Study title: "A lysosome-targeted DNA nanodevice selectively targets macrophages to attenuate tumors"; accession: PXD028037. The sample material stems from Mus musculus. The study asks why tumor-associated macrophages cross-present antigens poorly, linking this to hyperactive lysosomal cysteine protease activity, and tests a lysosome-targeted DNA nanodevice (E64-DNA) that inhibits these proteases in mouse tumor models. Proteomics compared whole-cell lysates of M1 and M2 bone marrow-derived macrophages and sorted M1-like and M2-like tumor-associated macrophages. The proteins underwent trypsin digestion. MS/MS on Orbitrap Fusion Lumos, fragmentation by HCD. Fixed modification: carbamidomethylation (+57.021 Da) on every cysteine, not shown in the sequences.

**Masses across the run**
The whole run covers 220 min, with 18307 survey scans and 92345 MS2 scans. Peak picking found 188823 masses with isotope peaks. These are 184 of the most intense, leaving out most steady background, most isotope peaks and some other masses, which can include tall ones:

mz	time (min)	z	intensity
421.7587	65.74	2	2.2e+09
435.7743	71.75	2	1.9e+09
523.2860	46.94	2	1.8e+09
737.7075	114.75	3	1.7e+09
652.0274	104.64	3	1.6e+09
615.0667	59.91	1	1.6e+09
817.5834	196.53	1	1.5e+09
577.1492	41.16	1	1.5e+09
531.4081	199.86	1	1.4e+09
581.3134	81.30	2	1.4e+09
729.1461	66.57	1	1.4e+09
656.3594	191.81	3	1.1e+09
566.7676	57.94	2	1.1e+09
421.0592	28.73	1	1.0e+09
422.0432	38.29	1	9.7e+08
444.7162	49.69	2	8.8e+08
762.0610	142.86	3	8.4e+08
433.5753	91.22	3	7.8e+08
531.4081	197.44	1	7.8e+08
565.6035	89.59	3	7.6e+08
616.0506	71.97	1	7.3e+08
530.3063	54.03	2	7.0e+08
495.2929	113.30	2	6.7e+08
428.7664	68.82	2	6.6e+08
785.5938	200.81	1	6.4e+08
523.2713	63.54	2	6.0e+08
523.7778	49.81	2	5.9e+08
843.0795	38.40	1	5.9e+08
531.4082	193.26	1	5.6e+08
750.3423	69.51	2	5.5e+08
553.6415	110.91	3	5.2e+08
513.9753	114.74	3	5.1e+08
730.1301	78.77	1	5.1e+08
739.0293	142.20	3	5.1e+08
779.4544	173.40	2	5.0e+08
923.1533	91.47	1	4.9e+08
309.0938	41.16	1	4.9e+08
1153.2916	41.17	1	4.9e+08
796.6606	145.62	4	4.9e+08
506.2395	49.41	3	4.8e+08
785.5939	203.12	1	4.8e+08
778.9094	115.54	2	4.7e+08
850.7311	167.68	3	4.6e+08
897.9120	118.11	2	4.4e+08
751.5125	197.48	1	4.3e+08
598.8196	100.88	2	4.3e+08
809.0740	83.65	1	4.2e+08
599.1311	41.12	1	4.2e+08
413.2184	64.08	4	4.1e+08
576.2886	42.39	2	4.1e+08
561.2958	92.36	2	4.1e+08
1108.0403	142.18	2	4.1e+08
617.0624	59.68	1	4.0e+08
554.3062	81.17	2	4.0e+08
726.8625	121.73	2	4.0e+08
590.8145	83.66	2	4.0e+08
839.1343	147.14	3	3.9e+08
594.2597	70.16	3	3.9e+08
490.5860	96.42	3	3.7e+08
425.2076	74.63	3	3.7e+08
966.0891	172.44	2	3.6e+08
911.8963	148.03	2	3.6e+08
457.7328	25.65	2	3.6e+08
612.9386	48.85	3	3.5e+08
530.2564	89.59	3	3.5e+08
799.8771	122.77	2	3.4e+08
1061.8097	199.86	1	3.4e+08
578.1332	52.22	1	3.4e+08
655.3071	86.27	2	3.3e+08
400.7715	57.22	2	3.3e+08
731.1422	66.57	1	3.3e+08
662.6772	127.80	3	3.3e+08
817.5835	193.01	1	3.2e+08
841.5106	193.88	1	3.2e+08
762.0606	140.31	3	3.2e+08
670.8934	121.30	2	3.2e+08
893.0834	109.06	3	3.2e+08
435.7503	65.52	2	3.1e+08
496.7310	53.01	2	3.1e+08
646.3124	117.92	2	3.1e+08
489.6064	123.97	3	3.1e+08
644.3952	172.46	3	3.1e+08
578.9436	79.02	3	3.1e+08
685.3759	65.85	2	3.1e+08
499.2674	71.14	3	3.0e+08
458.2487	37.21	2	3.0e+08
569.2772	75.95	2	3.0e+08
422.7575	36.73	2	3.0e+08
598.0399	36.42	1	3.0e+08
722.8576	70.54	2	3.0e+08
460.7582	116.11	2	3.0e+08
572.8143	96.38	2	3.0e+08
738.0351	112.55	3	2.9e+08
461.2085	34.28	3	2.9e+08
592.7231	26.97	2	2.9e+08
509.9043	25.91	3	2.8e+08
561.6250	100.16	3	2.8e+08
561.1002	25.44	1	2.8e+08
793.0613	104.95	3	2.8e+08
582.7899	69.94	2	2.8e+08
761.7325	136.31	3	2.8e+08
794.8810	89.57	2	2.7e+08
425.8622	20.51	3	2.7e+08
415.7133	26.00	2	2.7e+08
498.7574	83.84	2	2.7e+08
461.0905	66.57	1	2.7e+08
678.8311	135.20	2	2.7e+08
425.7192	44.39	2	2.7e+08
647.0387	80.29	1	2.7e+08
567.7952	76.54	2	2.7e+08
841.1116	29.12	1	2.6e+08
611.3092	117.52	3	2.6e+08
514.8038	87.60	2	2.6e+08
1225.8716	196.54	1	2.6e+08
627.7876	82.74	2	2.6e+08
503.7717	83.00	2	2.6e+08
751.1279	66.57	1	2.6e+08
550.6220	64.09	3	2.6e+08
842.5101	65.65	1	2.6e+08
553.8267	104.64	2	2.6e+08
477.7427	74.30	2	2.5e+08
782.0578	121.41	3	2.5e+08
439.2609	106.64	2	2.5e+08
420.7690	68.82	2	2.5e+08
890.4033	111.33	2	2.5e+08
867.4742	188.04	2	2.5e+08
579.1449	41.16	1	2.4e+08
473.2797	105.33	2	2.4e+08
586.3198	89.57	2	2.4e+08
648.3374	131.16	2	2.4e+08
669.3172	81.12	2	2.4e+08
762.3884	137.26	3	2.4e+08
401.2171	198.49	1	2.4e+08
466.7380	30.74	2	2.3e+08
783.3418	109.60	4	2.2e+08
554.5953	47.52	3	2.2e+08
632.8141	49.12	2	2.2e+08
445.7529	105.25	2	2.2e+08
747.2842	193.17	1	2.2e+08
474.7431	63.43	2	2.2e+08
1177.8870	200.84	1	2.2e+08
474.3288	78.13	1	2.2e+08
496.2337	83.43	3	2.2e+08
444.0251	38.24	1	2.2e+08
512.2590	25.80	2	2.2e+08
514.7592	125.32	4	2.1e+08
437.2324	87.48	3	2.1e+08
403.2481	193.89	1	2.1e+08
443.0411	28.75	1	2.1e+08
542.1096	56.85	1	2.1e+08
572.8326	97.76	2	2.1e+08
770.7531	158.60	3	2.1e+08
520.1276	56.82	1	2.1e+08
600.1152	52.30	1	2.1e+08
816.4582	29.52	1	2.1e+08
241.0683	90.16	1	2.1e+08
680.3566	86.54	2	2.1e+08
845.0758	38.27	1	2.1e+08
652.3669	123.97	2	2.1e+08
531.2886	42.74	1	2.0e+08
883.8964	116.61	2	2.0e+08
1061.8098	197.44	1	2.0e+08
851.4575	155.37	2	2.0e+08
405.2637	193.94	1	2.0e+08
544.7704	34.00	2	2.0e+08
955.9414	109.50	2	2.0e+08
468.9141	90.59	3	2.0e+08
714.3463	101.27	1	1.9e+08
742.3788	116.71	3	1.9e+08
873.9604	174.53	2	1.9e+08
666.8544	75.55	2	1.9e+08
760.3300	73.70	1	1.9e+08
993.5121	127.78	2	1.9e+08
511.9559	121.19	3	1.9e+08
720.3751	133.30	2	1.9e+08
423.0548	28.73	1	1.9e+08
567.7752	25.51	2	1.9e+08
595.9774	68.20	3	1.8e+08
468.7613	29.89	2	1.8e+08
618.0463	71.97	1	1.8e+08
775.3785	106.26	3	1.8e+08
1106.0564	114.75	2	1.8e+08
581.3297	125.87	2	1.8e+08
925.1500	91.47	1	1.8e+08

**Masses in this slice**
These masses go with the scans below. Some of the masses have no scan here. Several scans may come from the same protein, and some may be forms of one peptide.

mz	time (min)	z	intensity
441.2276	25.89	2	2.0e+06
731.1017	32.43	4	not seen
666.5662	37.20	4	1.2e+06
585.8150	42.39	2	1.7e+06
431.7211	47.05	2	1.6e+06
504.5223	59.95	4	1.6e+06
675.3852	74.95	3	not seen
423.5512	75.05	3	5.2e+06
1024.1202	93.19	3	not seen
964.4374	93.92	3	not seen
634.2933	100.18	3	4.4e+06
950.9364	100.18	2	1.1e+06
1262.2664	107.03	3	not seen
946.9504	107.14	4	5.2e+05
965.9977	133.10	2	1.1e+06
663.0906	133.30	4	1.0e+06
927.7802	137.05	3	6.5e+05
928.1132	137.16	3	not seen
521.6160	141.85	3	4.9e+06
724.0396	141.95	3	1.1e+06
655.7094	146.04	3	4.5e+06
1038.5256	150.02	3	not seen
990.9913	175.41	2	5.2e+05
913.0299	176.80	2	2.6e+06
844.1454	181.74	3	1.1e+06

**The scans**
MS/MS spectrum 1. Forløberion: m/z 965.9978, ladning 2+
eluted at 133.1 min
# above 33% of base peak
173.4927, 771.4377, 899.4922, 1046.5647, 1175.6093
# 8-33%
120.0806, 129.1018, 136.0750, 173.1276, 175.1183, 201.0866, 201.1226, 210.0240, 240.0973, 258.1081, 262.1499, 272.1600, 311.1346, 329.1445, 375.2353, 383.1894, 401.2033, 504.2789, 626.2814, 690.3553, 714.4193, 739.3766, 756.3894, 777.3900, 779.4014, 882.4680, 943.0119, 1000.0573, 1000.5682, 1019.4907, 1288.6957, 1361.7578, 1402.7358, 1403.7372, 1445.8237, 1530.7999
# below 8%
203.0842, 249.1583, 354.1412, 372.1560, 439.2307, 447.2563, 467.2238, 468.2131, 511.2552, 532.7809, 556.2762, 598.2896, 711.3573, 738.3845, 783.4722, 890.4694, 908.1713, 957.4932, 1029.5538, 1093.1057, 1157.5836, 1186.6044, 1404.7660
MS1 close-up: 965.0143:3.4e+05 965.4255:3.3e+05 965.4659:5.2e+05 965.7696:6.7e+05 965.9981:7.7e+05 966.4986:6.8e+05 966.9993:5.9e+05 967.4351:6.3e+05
Rank 1: SLAEQNLEFQGPLEISR
Probability correct: 0.99
Next best: none found
Protein: Vacuolar protein sorting-associated protein 37C (Vps37c, Q8R105)
Labelled peaks: y1 175.12; y2 262.15; y3 375.24; y4 504.28; y6 714.42; y7 771.44; y8 899.49; y9 1046.56; y10 1175.61; y11 1288.70; y12 1402.74; y13 1530.80; b2 201.12; b3 272.16; b4 401.20; b7 756.39; y8-NH3 882.47; y9-NH3 1029.55; y10-H2O 1157.58; b4-H2O 383.19; b5-H2O 511.26; b6-NH3 626.28; b7-H2O 738.38; a2 173.13; precursor-NH3++ 957.49; internal-AE 201.09; internal-EQ-H2O 240.10; internal-EQ 258.11; internal-AEQ-H2O 311.13; internal-AEQ 329.14; imm(F) 120.08; y12 M+1 1403.74

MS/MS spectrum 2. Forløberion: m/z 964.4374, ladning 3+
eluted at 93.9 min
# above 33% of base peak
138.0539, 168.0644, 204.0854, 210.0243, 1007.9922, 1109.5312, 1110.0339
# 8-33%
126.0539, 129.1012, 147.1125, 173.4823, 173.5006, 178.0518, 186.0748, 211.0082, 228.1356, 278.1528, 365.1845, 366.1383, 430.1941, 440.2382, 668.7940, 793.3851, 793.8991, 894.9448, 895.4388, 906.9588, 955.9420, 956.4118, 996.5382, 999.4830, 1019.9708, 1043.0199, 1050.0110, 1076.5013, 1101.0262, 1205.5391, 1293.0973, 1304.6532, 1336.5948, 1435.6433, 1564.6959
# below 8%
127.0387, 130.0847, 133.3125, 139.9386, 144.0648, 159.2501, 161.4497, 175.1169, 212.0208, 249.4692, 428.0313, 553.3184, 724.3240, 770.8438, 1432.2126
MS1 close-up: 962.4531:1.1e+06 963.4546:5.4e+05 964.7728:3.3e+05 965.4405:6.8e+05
Rank 1: SDLNPANGSYPFQALHQR with an N-glycan of about 876 Da, composition not settled
Probability correct: 0.90
Next best: none found
Protein: Putative phospholipase B-like 2 (Plbd2, Q3TCN2)
Labelled peaks: y1 175.12; y3 440.24; y4 553.32; y8 996.54; y14++ 793.39; y16++ 906.96; b4 430.19; y17-NH3++ 955.94; oxonium HexNAc fragment 138.05; oxonium HexNAc fragment 144.06; oxonium HexNAc-2H2O 168.06; oxonium HexNAc-H2O 186.07; oxonium HexNAc 204.09; oxonium HexHexNAc 366.14; Y0++ 1007.99; Y1++ 1109.53; internal-LN 228.14; Y1++ M+1 1110.03

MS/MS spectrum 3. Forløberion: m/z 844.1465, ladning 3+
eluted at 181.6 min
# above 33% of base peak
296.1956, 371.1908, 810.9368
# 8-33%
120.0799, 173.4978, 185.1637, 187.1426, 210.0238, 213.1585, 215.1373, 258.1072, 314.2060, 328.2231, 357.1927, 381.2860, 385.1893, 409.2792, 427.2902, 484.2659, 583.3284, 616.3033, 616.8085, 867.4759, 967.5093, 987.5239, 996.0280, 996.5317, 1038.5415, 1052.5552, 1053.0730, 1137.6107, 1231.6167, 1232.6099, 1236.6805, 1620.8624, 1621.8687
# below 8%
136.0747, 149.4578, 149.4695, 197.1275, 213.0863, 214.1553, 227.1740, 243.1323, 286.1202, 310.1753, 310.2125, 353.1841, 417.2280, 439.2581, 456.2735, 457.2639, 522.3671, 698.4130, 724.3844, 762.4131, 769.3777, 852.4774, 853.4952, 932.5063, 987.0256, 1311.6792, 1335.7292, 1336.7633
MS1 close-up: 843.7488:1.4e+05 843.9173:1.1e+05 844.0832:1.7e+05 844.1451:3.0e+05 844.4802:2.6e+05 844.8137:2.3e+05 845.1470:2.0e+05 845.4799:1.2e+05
Rank 1: VLTILEQIPGMVVVADKTAELYK
Probability correct: 0.99
Next best: none found
Protein: Putative phospholipase B-like 2 (Plbd2, Q3TCN2)
Labelled peaks: y2 310.18; y6 724.38; y7 852.48; y8 967.51; y9 1038.54; y10 1137.61; y11 1236.68; y14++ 762.41; y15 1620.86; y15++ 810.94; y16++ 867.48; y18++ 996.03; b2 213.16; b3 314.21; b4 427.29; y18-H2O++ 987.03; y18-NH3++ 987.52; b3-H2O 296.20; b4-H2O 409.28; b5-H2O 522.37; a2 185.16; internal-LT-CO 187.14; internal-LT-H2O 197.13; internal-LT 215.14; internal-IL 227.17; internal-LE 243.13; internal-EQ 258.11; internal-PGM 286.12; internal-LTI-H2O 310.21; internal-LTI 328.22; internal-LEQ 371.19; internal-PGMV 385.19; internal-TILE 457.26; internal-PGMVVV 583.33; imm(Y) 136.07; y18++ M+1 996.53; y15 M+1 1621.87

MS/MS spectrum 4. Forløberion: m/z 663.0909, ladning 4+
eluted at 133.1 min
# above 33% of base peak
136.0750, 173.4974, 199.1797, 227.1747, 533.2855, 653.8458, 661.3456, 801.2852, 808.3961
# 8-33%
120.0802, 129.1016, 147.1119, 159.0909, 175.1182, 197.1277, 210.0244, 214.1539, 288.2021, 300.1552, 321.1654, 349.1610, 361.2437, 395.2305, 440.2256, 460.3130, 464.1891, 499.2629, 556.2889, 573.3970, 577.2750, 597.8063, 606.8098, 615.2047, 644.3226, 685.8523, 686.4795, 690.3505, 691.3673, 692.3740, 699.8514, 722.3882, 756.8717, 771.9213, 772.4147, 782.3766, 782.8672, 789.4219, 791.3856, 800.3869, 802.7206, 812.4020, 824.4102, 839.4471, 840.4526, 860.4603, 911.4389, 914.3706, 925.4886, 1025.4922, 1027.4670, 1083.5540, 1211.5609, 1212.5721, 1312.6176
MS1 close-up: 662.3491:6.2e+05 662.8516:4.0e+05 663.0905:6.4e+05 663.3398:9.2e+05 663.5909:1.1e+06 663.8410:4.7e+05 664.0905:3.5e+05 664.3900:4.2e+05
Rank 1: LLPGGHDLLVAHNTWNSYQNMLR
Probability correct: 0.99
Next best: none found
Protein: Putative phospholipase B-like 2 (Plbd2, Q3TCN2)
Labelled peaks: y1 175.12; y2 288.20; y4 533.29; y5 661.35; y6 824.41; y7 911.44; y8 1025.49; y9 1211.56; y10 1312.62; y21+++ 808.40; b2 227.17; b7 690.35; y5-NH3 644.32; a2 199.18; internal-PGGH 349.16; internal-PGGHD 464.19; internal-PGGHDL 577.28; imm(Y) 136.08; imm(W) 159.09; y9 M+1 1212.57

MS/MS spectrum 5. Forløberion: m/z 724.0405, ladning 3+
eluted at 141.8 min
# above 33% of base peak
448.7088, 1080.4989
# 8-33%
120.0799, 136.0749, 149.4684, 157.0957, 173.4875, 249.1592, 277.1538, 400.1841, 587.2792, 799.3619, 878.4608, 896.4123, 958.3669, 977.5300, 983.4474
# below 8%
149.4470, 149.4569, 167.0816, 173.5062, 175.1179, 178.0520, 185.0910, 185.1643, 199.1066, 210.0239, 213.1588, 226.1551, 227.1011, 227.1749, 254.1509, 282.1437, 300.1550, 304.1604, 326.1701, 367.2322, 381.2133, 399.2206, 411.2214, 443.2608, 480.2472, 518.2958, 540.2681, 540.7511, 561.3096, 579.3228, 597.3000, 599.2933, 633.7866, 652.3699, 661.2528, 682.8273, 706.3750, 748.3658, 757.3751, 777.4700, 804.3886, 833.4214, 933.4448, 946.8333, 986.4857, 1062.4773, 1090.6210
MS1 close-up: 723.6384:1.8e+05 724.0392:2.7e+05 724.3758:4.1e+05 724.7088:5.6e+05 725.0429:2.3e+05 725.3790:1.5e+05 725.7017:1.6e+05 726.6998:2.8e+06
Rank 1: TPTVPDLPGVLPSPPDGPEER
Probability correct: 0.99
Next best: none found
Protein: Protein MTSS 1 (Mtss1, Q8R1S4)
Labelled peaks: y1 175.12; y2 304.16; y5 587.28; y7 799.36; y7++ 400.18; y8 896.41; y8++ 448.71; y9 983.45; y10 1080.50; y10++ 540.75; y11++ 597.30; y19++ 986.49; b2 199.11; b3 300.16; b4 399.22; b9 878.46; b10 977.53; b11 1090.62; y10-H2O 1062.48; b3-H2O 282.14; b4-H2O 381.21; b7-H2O 706.38; internal-GV 157.10; internal-PS-H2O 167.08; internal-PS 185.09; internal-VL-CO 185.16; internal-VL 213.16; internal-PE 227.10; internal-PGV 254.15; internal-PDL 326.17; internal-LPGV 367.23; internal-PDLPG 480.25

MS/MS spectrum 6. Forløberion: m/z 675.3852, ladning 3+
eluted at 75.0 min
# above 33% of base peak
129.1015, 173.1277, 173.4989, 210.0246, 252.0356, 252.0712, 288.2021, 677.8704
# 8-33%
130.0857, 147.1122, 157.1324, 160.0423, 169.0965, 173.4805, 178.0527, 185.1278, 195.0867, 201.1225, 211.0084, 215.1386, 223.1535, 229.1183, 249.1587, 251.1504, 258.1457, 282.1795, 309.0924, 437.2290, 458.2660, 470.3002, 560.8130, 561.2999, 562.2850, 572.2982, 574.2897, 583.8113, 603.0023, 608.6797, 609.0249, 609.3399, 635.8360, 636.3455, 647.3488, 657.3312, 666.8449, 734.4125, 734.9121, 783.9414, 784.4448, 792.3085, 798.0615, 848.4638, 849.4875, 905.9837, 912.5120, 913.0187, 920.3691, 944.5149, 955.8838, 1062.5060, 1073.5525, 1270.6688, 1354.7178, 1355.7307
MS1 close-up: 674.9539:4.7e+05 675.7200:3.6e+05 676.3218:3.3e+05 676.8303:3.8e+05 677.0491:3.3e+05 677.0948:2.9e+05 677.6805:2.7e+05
Rank 1: TVKEVLPALEGNKEQIQK
Probability correct: 0.90
Next best: none found
Protein: Prefoldin subunit 2 (Pfdn2, O70591)
Labelled peaks: y1 147.11; y8 944.51; y9 1073.55; y12 1354.72; y12++ 677.87; y13++ 734.41; y14++ 783.94; y15++ 848.46; y16++ 912.51; y16+++ 608.68; b2 201.12; y1-H2O 129.10; y1-NH3 130.09; y2-NH3 258.15; b11-NH3++ 560.81; a2 173.13; internal-LPA 282.18; y13++ M+1 734.91; y14++ M+1 784.44; y16++ M+1 913.02; y12 M+1 1355.73

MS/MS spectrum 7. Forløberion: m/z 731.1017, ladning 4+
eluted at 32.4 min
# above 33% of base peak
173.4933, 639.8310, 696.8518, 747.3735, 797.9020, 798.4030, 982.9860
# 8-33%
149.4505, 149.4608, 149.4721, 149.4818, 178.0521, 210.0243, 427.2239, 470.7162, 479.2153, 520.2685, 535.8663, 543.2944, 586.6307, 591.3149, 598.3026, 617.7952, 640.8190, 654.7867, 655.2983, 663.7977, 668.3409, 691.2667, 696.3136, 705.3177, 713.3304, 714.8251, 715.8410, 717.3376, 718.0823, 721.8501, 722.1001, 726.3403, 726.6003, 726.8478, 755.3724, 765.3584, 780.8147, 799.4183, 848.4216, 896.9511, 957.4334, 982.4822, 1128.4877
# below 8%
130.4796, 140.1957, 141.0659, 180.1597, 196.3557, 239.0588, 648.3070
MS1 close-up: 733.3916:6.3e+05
Rank 1: EKREPDSN[Deamidated]GGGPTTTGGPPAGAEEAQRPR selected as M+1
Probability correct: 0.90
Next best: none found
Protein: Protein MTSS 1 (Mtss1, Q8R1S4)
Labelled peaks: y11++ 591.31; y12++ 639.83; y13++ 668.34; y14++ 696.85; y15++ 747.37; y16++ 797.90; y17++ 848.42; y18++ 896.95; y18+++ 598.30; y21++ 982.48; b4 543.29; b6 755.37; b8 957.43; b8++ 479.22; b11 1128.49; b13++ 663.80; b13-H2O++ 654.79; b13-NH3++ 655.30; b14-H2O++ 705.32; precursor-H2O++++ 726.34; precursor-NH3++++ 726.60; precursor-NH3++++ M+1 726.85; y16++ M+1 798.40; y21++ M+1 982.99

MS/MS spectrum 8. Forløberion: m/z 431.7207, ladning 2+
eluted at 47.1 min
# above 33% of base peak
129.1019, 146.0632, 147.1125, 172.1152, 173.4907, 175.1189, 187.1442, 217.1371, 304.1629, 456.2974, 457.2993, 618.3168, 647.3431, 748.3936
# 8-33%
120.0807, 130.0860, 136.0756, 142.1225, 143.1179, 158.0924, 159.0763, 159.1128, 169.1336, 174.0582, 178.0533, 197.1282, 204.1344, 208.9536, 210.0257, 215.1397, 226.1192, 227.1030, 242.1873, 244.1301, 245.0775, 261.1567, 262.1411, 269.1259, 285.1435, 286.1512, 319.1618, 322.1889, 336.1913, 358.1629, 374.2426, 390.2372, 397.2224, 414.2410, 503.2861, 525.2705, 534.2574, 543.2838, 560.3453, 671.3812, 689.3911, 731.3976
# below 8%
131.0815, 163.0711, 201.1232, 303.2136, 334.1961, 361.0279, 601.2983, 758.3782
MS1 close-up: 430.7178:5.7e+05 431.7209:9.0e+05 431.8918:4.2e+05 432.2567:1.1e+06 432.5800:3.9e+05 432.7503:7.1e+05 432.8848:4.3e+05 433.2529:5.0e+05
Rank 1: MIDELNK
Probability correct: 0.90
Next best: [Acetyl]-MEGLKDK, 0.10
Labelled peaks (top candidate): y1 147.11; y2 261.16; y3 374.24; y4 503.29; y5 618.32; y6 731.40; y1-H2O 129.10; y1-NH3 130.09; y2-NH3 244.13; a2 217.14

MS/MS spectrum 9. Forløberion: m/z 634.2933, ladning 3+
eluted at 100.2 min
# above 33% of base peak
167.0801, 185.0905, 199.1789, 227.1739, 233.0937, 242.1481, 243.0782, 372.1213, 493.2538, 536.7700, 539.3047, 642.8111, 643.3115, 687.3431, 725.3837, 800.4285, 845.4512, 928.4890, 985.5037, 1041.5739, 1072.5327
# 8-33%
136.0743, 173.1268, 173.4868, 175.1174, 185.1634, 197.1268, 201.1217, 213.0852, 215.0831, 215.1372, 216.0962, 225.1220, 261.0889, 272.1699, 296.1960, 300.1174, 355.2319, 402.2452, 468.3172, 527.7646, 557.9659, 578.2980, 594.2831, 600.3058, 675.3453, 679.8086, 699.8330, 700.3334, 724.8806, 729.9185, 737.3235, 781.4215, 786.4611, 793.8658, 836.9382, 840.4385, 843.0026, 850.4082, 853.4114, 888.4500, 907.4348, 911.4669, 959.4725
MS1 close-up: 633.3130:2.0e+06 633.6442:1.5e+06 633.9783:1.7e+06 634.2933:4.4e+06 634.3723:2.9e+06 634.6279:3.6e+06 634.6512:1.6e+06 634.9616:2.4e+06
Rank 1: EMELNPDSPYWHQVR
Probability correct: 0.99
Next best: none found
Protein: Putative phospholipase B-like 2 (Plbd2, Q3TCN2)
Labelled peaks: y1 175.12; y3 402.25; y4 539.30; y5 725.38; y6 888.45; y7 985.50; y7++ 493.25; y8 1072.53; y8++ 536.77; y9++ 594.28; y10++ 642.81; y11++ 699.83; b2 261.09; y8-H2O++ 527.76; b2-H2O 243.08; b3-H2O 372.12; a2 233.09; internal-PDS 300.12; imm(Y) 136.07; y10++ M+1 643.31; y11++ M+1 700.33

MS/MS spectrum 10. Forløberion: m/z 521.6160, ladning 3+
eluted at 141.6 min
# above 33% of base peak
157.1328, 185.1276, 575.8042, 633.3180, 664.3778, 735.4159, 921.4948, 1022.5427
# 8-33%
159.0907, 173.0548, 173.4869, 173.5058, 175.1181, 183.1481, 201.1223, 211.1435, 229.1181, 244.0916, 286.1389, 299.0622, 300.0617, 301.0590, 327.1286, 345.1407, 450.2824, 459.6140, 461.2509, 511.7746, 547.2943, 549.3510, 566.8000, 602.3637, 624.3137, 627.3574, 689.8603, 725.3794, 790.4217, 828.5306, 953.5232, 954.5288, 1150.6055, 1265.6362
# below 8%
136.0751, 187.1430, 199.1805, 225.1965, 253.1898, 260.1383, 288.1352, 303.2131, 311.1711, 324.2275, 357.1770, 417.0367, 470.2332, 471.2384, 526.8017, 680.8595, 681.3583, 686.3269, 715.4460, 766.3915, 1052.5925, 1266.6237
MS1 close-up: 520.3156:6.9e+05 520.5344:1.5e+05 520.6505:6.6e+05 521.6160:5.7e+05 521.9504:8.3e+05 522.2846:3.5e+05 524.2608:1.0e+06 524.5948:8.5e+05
Rank 1: LALDGATWADVFKR
Probability correct: 0.99
Next best: none found
Protein: Putative phospholipase B-like 2 (Plbd2, Q3TCN2)
Labelled peaks: y1 175.12; y2 303.21; y3 450.28; y4 549.35; y5 664.38; y6 735.42; y7 921.49; y7++ 461.25; y8 1022.54; y8++ 511.77; y9++ 547.29; y10 1150.61; y10++ 575.80; y11 1265.64; y11++ 633.32; y12++ 689.86; y13++ 725.38; b2 185.13; y10-H2O++ 566.80; y11-H2O++ 624.31; y12-H2O++ 680.86; a2 157.13; internal-DG 173.05; internal-LD-CO 201.12; internal-LD 229.12; internal-DGA 244.09; internal-TW-CO 260.14; internal-LDG 286.14; internal-TW 288.14; internal-DGAT 345.14; internal-ALDG 357.18; imm(W) 159.09; y12-H2O++ M+1 681.36

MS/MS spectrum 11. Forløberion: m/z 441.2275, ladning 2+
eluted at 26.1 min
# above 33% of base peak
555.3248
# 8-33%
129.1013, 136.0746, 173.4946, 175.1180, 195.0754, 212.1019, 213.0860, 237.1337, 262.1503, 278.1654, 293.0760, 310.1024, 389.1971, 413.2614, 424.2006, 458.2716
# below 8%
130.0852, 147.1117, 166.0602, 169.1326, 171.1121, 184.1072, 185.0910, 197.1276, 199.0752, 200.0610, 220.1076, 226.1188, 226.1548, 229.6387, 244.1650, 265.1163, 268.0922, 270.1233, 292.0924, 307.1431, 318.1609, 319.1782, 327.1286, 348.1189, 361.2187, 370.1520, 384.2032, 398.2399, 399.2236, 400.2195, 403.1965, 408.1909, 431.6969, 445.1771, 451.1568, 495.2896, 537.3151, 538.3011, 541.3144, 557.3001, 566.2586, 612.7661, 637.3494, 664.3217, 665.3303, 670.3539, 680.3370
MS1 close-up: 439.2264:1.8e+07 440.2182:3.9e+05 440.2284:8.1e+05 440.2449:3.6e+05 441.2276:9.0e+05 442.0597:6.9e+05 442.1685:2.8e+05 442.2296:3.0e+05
Rank 1: NPDPPVSR
Probability correct: 0.99
Next best: none found
Protein: Putative phospholipase B-like 2 (Plbd2, Q3TCN2)
Labelled peaks: y1 175.12; y2 262.15; y3 361.22; y4 458.27; y4++ 229.64; y5 555.32; y5++ 278.17; y6 670.35; y7++ 384.20; b2 212.10; b3 327.13; y5-H2O 537.32; y5-NH3 538.30; b2-NH3 195.08; b3-NH3 310.10; a2 184.11; internal-PV-CO 169.13; internal-PD-CO 185.09; internal-PV 197.13; internal-PD 213.09

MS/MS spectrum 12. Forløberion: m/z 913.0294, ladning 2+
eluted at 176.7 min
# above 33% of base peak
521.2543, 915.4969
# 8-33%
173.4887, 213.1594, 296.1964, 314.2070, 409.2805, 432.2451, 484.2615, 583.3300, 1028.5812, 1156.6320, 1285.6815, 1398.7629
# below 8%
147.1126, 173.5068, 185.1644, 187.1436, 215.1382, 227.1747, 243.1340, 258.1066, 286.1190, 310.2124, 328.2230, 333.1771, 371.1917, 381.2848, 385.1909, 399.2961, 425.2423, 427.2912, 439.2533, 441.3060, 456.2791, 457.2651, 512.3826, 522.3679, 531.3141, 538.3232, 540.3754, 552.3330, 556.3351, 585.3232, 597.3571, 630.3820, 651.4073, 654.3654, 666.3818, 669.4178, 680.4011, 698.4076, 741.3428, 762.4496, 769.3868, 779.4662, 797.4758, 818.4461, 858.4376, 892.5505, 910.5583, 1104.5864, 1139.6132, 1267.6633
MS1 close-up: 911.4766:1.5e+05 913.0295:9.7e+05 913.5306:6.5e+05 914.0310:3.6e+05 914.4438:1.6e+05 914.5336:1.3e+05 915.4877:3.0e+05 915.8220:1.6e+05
Against scan 3, this peptide measures about 705.37 Da lighter. Recurring here: that scan's b2, b3 and b4. Shifted by that mass: scan 3's y9 to 333.18 (y3 here), y10 to 432.25 (y4 here), y11 to 531.31 (y5 here), y15 to 915.50 (y9 here).
Rank 1: VLTILEQIPGMVVVADK
Probability correct: 0.99
Next best: none found
Protein: Putative phospholipase B-like 2 (Plbd2, Q3TCN2)
Labelled peaks: y1 147.11; y3 333.18; y4 432.25; y5 531.31; y6 630.38; y8 818.45; y9 915.50; y10 1028.58; y11 1156.63; y12 1285.68; y13 1398.76; b2 213.16; b3 314.21; b4 427.29; b5 540.38; b6 669.42; b7 797.48; b8 910.56; y11-NH3 1139.61; y12-H2O 1267.66; b3-H2O 296.20; b4-H2O 409.28; b5-H2O 522.37; b6-H2O 651.41; b7-H2O 779.47; b8-H2O 892.55; a2 185.16; a4 399.30; a5 512.38; internal-LT-CO 187.14; internal-LT 215.14; internal-IL 227.17; internal-LE 243.13; internal-EQ 258.11; internal-LTI-H2O 310.21; internal-LTI 328.22; internal-LEQ 371.19; internal-PGMV 385.19; internal-LTIL 441.31; internal-TILE 457.27; internal-PGMVV 484.26; internal-PGMVVV 583.33

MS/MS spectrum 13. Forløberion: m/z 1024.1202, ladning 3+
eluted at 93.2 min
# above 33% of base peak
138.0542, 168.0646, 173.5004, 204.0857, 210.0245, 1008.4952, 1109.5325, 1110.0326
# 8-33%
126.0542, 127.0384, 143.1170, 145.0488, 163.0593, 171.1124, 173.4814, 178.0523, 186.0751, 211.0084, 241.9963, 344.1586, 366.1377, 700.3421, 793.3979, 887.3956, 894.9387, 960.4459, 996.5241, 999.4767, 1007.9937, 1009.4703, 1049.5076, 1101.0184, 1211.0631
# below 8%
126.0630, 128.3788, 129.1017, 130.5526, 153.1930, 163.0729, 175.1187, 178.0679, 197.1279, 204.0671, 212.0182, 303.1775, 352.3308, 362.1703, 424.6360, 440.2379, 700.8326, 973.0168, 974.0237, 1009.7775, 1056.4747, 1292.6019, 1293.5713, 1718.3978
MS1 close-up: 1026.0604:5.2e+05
Rank 1: SDLNPAN[Glycan:HexNAc2Hex4]GSYPFQALHQR selected as M+1
Probability correct: 0.90
Next best: none found
Protein: Putative phospholipase B-like 2 (Plbd2, Q3TCN2)
Labelled peaks: y1 175.12; y2 303.18; y3 440.24; y14++ 793.40; y12-H2O++ 700.34; y12-NH3++ 700.83; oxonium HexNAc fragment 138.05; oxonium HexNAc-2H2O 168.06; oxonium HexNAc-H2O 186.08; oxonium HexNAc 204.09; oxonium HexHexNAc 366.14; Y0++ 1007.99; Y1++ 1109.53; Y2++ 1211.06; Y0++ M+1 1008.50; Y1++ M+1 1110.03

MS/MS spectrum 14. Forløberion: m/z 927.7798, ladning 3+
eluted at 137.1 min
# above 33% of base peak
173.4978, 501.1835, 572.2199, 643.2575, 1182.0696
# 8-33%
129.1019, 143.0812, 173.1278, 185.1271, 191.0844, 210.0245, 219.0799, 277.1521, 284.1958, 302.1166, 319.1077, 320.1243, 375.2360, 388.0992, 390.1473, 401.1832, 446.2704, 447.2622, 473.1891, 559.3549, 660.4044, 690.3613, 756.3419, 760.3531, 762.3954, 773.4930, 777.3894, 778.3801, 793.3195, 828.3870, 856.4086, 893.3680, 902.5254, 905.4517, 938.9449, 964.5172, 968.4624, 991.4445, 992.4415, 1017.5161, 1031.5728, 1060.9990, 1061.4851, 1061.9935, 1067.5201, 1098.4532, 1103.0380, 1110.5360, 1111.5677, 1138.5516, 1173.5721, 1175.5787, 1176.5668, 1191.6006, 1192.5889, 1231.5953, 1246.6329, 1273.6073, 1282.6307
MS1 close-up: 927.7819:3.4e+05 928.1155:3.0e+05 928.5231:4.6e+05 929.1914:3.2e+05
Rank 1: SMTVSAATRPGEEMAACEELTLALSR
Probability correct: 0.99
Next best: none found
Protein: Protein MTSS 1 (Mtss1, Q8R1S4)
Labelled peaks: y3 375.24; y4 446.27; y5 559.35; y6 660.40; y7 773.49; y8 902.53; y9 1031.57; y10 1191.60; y17++ 938.94; y19++ 1067.52; y20++ 1103.04; y21++ 1138.55; y22++ 1182.07; y23++ 1231.60; b2 219.08; b3 320.12; b9 905.45; b15++ 760.35; y24-NH3++ 1273.61; b3-H2O 302.12; b4-H2O 401.18; a2 191.08

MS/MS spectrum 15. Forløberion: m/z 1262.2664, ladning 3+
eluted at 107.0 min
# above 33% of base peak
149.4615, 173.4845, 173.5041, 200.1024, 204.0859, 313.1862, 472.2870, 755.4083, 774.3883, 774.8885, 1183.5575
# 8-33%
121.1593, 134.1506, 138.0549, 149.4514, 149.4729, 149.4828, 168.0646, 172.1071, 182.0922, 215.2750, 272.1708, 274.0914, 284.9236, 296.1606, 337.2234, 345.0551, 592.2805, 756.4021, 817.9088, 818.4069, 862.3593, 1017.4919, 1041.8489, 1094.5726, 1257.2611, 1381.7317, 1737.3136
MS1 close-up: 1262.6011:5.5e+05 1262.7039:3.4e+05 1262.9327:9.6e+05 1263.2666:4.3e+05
Rank 1: QAIPESEAEDQERDPPSATVSPGPIPESDPADLSPR
Probability correct: 0.60
Next best: something else, 0.40
Protein: Protein MTSS 1 (Mtss1, Q8R1S4), if the peptide is right
Labelled peaks: y2 272.17; y4 472.29; y7 755.41; y11 1183.56; y11++ 592.28; y15++ 774.39; y16++ 817.91; b2 200.10; b3 313.19; b2-H2O 182.09; b3-NH3 296.16; a2 172.11; y15++ M+1 774.89; y16++ M+1 818.41

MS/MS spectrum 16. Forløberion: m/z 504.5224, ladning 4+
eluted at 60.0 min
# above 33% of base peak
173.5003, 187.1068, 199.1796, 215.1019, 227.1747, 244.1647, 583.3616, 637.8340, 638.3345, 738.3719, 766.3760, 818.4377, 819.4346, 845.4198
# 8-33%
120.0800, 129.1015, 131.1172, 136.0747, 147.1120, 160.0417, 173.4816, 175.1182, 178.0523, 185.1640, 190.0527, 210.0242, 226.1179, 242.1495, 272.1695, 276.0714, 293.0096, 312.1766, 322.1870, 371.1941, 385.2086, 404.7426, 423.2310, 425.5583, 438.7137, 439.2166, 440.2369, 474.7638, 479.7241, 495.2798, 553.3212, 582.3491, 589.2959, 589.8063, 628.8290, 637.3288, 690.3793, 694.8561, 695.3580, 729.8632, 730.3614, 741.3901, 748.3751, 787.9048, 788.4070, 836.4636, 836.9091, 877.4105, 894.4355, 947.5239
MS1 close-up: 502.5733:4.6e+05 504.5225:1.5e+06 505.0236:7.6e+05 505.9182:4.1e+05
Rank 1: ILVDVSNPTEKEHLQHR
Probability correct: 0.99
Next best: none found
Protein: Metalloreductase STEAP3 (Steap3, Q8CI59)
Labelled peaks: y1 175.12; y2 312.18; y3 440.24; y4 553.32; y5 690.38; y7 947.52; y10++ 637.83; y10+++ 425.56; y11++ 694.86; y12++ 738.37; y13++ 787.90; y14++ 845.42; b2 227.17; y10-H2O++ 628.83; y12-NH3++ 729.86; y14-NH3++ 836.91; a2 199.18; y10++ M+1 638.33; y11++ M+1 695.36; y12-NH3++ M+1 730.36; y13++ M+1 788.41

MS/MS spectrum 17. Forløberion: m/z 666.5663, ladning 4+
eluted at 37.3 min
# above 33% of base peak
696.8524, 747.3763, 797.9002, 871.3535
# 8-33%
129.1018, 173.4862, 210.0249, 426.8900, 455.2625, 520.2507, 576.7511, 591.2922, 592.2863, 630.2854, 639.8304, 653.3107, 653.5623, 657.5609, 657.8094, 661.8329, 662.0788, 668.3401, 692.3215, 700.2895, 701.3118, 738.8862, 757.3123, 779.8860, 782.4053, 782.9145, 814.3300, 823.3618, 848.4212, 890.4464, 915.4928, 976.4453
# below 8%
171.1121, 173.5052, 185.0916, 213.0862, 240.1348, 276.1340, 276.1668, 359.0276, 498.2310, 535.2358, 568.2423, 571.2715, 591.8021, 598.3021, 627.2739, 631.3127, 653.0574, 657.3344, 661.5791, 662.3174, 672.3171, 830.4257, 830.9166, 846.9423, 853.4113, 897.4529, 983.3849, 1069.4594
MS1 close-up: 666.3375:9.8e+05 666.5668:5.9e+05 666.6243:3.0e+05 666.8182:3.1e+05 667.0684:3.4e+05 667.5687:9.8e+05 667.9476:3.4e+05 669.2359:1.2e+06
Rank 1: REPDSN[Deamidated]GGGPTTTGGPPAGAEEAQRPR
Probability correct: 0.85
Next best: something else, 0.15
Protein: Protein MTSS 1 (Mtss1, Q8R1S4)
Labelled peaks: y12++ 639.83; y12+++ 426.89; y13++ 668.34; y14++ 696.85; y15++ 747.38; y16++ 797.90; y17++ 848.42; y18+++ 598.30; b4 498.23; b6 700.29; b7 757.31; b8 814.33; b9 871.35; b11 1069.46; b11++ 535.24; y12-NH3++ 631.31; b12-H2O++ 576.75; b13-H2O++ 627.27; internal-PD-CO 185.09; internal-PD 213.09

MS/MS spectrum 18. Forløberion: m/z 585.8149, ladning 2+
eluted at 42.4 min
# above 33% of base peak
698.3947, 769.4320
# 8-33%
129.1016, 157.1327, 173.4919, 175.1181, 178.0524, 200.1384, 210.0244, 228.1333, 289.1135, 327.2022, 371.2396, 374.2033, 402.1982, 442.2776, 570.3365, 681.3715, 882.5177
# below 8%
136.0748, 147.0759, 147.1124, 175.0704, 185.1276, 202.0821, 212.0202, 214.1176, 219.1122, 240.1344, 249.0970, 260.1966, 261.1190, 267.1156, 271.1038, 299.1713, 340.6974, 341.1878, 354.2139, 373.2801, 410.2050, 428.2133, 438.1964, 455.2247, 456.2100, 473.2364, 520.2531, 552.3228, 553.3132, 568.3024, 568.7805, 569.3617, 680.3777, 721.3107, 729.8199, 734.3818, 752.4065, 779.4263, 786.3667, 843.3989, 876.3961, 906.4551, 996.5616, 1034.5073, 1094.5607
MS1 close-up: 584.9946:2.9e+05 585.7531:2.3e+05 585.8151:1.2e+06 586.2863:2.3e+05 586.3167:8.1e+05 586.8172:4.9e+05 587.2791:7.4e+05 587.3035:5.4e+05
Rank 1: SSNLAQQAPVR
Probability correct: 0.99
Next best: none found
Protein: Protein MTSS 1 (Mtss1, Q8R1S4)
Labelled peaks: y1 175.12; y3 371.24; y4 442.28; y5 570.34; y6 698.39; y7 769.43; y8 882.52; y9 996.56; b2 175.07; b3 289.11; b4 402.20; b5 473.24; y3-NH3 354.21; y5-NH3 553.31; y6-NH3 681.37; y6-NH3++ 341.19; y7-NH3 752.41; b3-H2O 271.10; b5-H2O 455.22; b5-NH3 456.21; a2 147.08; a3 261.12; a4 374.20; internal-LA-CO 157.13; internal-LA 185.13; internal-NL-CO 200.14; internal-SN 202.08; internal-NL 228.13; internal-NLA 299.17

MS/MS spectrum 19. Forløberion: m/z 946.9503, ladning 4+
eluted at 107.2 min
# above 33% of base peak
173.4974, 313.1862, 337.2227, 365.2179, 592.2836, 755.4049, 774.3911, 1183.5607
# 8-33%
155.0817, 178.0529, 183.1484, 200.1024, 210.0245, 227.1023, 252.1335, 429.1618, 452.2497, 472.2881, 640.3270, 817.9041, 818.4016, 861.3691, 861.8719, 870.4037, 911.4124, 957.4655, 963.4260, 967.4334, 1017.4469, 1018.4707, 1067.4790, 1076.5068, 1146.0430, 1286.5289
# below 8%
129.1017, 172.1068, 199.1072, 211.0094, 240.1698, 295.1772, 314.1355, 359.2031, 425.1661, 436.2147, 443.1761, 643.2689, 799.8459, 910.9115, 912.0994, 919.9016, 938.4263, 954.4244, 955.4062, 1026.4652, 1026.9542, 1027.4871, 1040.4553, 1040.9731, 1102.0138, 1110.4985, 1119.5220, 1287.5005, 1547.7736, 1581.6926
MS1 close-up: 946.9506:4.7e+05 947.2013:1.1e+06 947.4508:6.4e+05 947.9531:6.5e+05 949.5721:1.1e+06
Rank 1: QAIPESEAEDQERDPPSATVSPGPIPESDPADLSPR
Probability correct: 0.90
Next best: none found
Protein: Protein MTSS 1 (Mtss1, Q8R1S4)
Labelled peaks: y3 359.20; y4 472.29; y7 755.40; y9 957.47; y11 1183.56; y11++ 592.28; y15 1547.77; y15++ 774.39; y16++ 817.90; b2 200.10; b3 313.19; b14++ 799.85; b19++ 1026.47; b21++ 1119.52; b3-H2O 295.18; b18-NH3++ 967.43; b19-H2O++ 1017.45; b20-NH3++ 1067.48; b21-H2O++ 1110.50; a2 172.11; internal-PG 155.08; internal-PE-CO 199.11; internal-PE 227.10; internal-PGP 252.13; internal-PES 314.14; internal-PGPI 365.22; internal-PESD 429.16; internal-PESE 443.18; y16++ M+1 818.40

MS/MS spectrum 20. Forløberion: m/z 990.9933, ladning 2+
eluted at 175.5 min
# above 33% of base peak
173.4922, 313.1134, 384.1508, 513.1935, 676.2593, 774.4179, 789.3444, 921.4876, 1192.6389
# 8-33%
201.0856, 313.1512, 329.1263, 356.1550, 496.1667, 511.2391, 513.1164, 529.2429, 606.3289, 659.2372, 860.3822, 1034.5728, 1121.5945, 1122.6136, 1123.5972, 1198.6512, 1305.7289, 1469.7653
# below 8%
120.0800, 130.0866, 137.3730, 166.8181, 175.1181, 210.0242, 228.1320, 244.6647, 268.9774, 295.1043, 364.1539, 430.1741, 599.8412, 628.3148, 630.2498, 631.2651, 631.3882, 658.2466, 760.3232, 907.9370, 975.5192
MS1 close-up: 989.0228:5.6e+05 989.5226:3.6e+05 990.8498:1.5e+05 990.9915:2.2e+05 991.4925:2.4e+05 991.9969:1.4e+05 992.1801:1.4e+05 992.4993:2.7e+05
Rank 1: [Gln->pyro-Glu]-QSNAEYLASLFPACTVVK
Probability correct: 0.99
Next best: none found
Protein: Metalloreductase STEAP3 (Steap3, Q8CI59)
Labelled peaks: y5 606.33; y7 774.42; y8 921.49; y9 1034.57; y10 1121.59; y11 1192.64; y12 1305.73; b3 313.11; b4 384.15; b5 513.19; b6 676.26; b7 789.34; b8 860.38; y1-NH3 130.09; b3-H2O 295.10; b5-NH3 496.17; b6-H2O 658.25; b6-NH3 659.24; a4 356.16; internal-AE 201.09; internal-PAC 329.13; internal-AEY 364.15; internal-PACT 430.17; internal-PACTV 529.24; internal-PACTVV 628.31; imm(F) 120.08

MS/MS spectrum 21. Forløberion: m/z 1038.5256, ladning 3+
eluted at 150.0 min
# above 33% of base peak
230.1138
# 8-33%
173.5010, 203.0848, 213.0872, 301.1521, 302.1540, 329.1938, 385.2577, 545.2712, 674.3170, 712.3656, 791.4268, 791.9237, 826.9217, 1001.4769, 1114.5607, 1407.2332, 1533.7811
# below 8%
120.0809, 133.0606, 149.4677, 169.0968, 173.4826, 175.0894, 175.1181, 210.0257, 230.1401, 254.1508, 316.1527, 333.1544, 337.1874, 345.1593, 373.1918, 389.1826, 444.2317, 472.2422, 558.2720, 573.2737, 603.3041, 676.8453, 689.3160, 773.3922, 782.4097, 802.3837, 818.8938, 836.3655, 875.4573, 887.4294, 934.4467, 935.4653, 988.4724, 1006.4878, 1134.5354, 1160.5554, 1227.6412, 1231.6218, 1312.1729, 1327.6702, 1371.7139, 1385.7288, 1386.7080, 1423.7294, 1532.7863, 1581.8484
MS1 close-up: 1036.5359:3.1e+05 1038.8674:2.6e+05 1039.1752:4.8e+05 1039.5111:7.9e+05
Rank 1: MAVAAQEGDAHPLGALPVGTLINNVESEPGR
Probability correct: 0.98
Next best: none found
Protein: Large ribosomal subunit protein uL2m (Mrpl2, Q9D773)
Labelled peaks: y1 175.12; y3 329.19; y5 545.27; y6 674.32; y7 773.39; y8 887.43; y9 1001.48; y10 1114.56; y11 1227.64; y13 1385.73; y15 1581.85; y15++ 791.43; b2 203.08; b3 302.15; b4 373.19; b5 444.23; b16 1532.79; y15-H2O++ 782.41; b20-NH3++ 935.47; a2 175.09; internal-PVG 254.15; internal-VES 316.15; y15++ M+1 791.92; b16 M+1 1533.78

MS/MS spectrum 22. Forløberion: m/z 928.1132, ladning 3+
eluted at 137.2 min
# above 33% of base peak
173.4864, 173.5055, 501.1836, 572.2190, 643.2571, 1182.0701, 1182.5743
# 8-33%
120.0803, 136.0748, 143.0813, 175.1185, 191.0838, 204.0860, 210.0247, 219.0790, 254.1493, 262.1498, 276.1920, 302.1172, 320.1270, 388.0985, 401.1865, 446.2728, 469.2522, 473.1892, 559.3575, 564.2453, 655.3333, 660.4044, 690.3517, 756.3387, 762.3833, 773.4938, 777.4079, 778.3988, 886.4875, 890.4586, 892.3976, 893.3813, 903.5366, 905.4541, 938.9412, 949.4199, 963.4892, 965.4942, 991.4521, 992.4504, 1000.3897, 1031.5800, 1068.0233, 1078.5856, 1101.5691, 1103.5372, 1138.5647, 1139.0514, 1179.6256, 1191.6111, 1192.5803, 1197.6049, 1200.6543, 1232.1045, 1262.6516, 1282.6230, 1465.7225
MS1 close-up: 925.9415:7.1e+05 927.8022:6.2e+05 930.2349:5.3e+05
Rank 1: SMTVSAATRPGEEMAACEELTLALSR selected as M+1
Probability correct: 0.99
Next best: none found
Protein: Protein MTSS 1 (Mtss1, Q8R1S4)
Labelled peaks: y1 175.12; y2 262.15; y4 446.27; y5 559.36; y6 660.40; y7 773.49; y9 1031.58; y10 1191.61; y11 1262.65; y17++ 938.94; y21++ 1138.56; y22++ 1182.07; b2 219.08; b3 320.13; b9 905.45; b3-H2O 302.12; b4-H2O 401.19; a2 191.08; y22++ M+1 1182.57

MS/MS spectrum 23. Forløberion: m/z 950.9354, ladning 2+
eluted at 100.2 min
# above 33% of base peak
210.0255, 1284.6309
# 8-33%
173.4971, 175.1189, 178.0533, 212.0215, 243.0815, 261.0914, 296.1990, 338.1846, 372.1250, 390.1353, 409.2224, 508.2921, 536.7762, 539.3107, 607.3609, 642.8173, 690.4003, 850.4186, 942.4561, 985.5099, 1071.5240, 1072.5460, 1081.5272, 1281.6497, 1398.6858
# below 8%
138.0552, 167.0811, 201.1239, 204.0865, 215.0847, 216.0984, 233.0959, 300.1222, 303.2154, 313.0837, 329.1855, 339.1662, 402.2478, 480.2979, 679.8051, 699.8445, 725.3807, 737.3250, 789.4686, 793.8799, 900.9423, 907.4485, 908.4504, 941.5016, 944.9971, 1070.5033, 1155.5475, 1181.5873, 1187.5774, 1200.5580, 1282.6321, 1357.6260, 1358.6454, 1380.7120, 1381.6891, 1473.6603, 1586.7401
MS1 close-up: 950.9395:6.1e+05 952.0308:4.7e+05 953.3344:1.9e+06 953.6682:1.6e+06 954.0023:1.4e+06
Same neutral mass as scan 9, at another charge and at about the same time. The peaks in common include that scan's y3, y4, y5, y7, y8, y8++, y10++ and y11++.
Rank 1: EMELNPDSPYWHQVR
Probability correct: 0.99
Next best: none found
Protein: Putative phospholipase B-like 2 (Plbd2, Q3TCN2)
Labelled peaks: y1 175.12; y3 402.25; y4 539.31; y5 725.38; y7 985.51; y8 1072.55; y8++ 536.78; y9 1187.58; y10 1284.63; y10++ 642.82; y11 1398.69; y11++ 699.84; b2 261.09; b3 390.14; b2-H2O 243.08; b3-H2O 372.13; a2 233.10; internal-PDS 300.12

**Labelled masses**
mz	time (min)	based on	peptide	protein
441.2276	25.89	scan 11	NPDPPVSR	Plbd2
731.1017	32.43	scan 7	EKREPDSN[Deamidated]GGGPTTTGGPPAGAEEAQRPR selected as M+1	Mtss1
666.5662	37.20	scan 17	REPDSN[Deamidated]GGGPTTTGGPPAGAEEAQRPR	Mtss1
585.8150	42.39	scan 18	SSNLAQQAPVR	Mtss1
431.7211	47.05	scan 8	MIDELNK	-
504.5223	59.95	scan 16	ILVDVSNPTEKEHLQHR	Steap3
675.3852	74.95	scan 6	TVKEVLPALEGNKEQIQK	Pfdn2
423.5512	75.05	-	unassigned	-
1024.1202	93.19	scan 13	SDLNPAN[Glycan:HexNAc2Hex4]GSYPFQALHQR selected as M+1	Plbd2
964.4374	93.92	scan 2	SDLNPANGSYPFQALHQR plus an N-glycan near 876 Da; its composition is open	Plbd2
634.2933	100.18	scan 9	EMELNPDSPYWHQVR	Plbd2
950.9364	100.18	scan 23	EMELNPDSPYWHQVR	Plbd2
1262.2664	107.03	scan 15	QAIPESEAEDQERDPPSATVSPGPIPESDPADLSPR (uncertain)	Mtss1, if the peptide is right
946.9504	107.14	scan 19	QAIPESEAEDQERDPPSATVSPGPIPESDPADLSPR	Mtss1
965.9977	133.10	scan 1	SLAEQNLEFQGPLEISR	Vps37c
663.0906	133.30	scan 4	LLPGGHDLLVAHNTWNSYQNMLR	Plbd2
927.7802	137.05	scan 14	SMTVSAATRPGEEMAACEELTLALSR	Mtss1
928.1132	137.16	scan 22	SMTVSAATRPGEEMAACEELTLALSR selected as M+1	Mtss1
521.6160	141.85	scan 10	LALDGATWADVFKR	Plbd2
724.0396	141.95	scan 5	TPTVPDLPGVLPSPPDGPEER	Mtss1
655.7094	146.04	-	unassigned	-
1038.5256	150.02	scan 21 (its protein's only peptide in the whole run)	MAVAAQEGDAHPLGALPVGTLINNVESEPGR	Mrpl2 (rests on one peptide)
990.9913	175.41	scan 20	[Gln->pyro-Glu]-QSNAEYLASLFPACTVVK	Steap3
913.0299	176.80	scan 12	VLTILEQIPGMVVVADK	Plbd2
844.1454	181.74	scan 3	VLTILEQIPGMVVVADKTAELYK	Plbd2

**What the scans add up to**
- Scans 2, 3, 4, 9, 10, 11, 12, 13 and 23: 7 peptides of Putative phospholipase B-like 2 (Plbd2, Q3TCN2). These scans cover residues 58-65, 174-188, 255-277, 360-373, 402-424 and 514-531 of its 594 residues.
- Scans 5, 7, 14, 17, 18, 19 and 22: 6 peptides of Protein MTSS 1 (Mtss1, Q8R1S4). These scans cover residues 307-317, 435-489, 624-644 and 692-727 of its 759 residues. Scan 15 may belong here too.
- Scans 16 and 20: 2 peptides of Metalloreductase STEAP3 (Steap3, Q8CI59). These scans cover residues 110-144 of its 488 residues.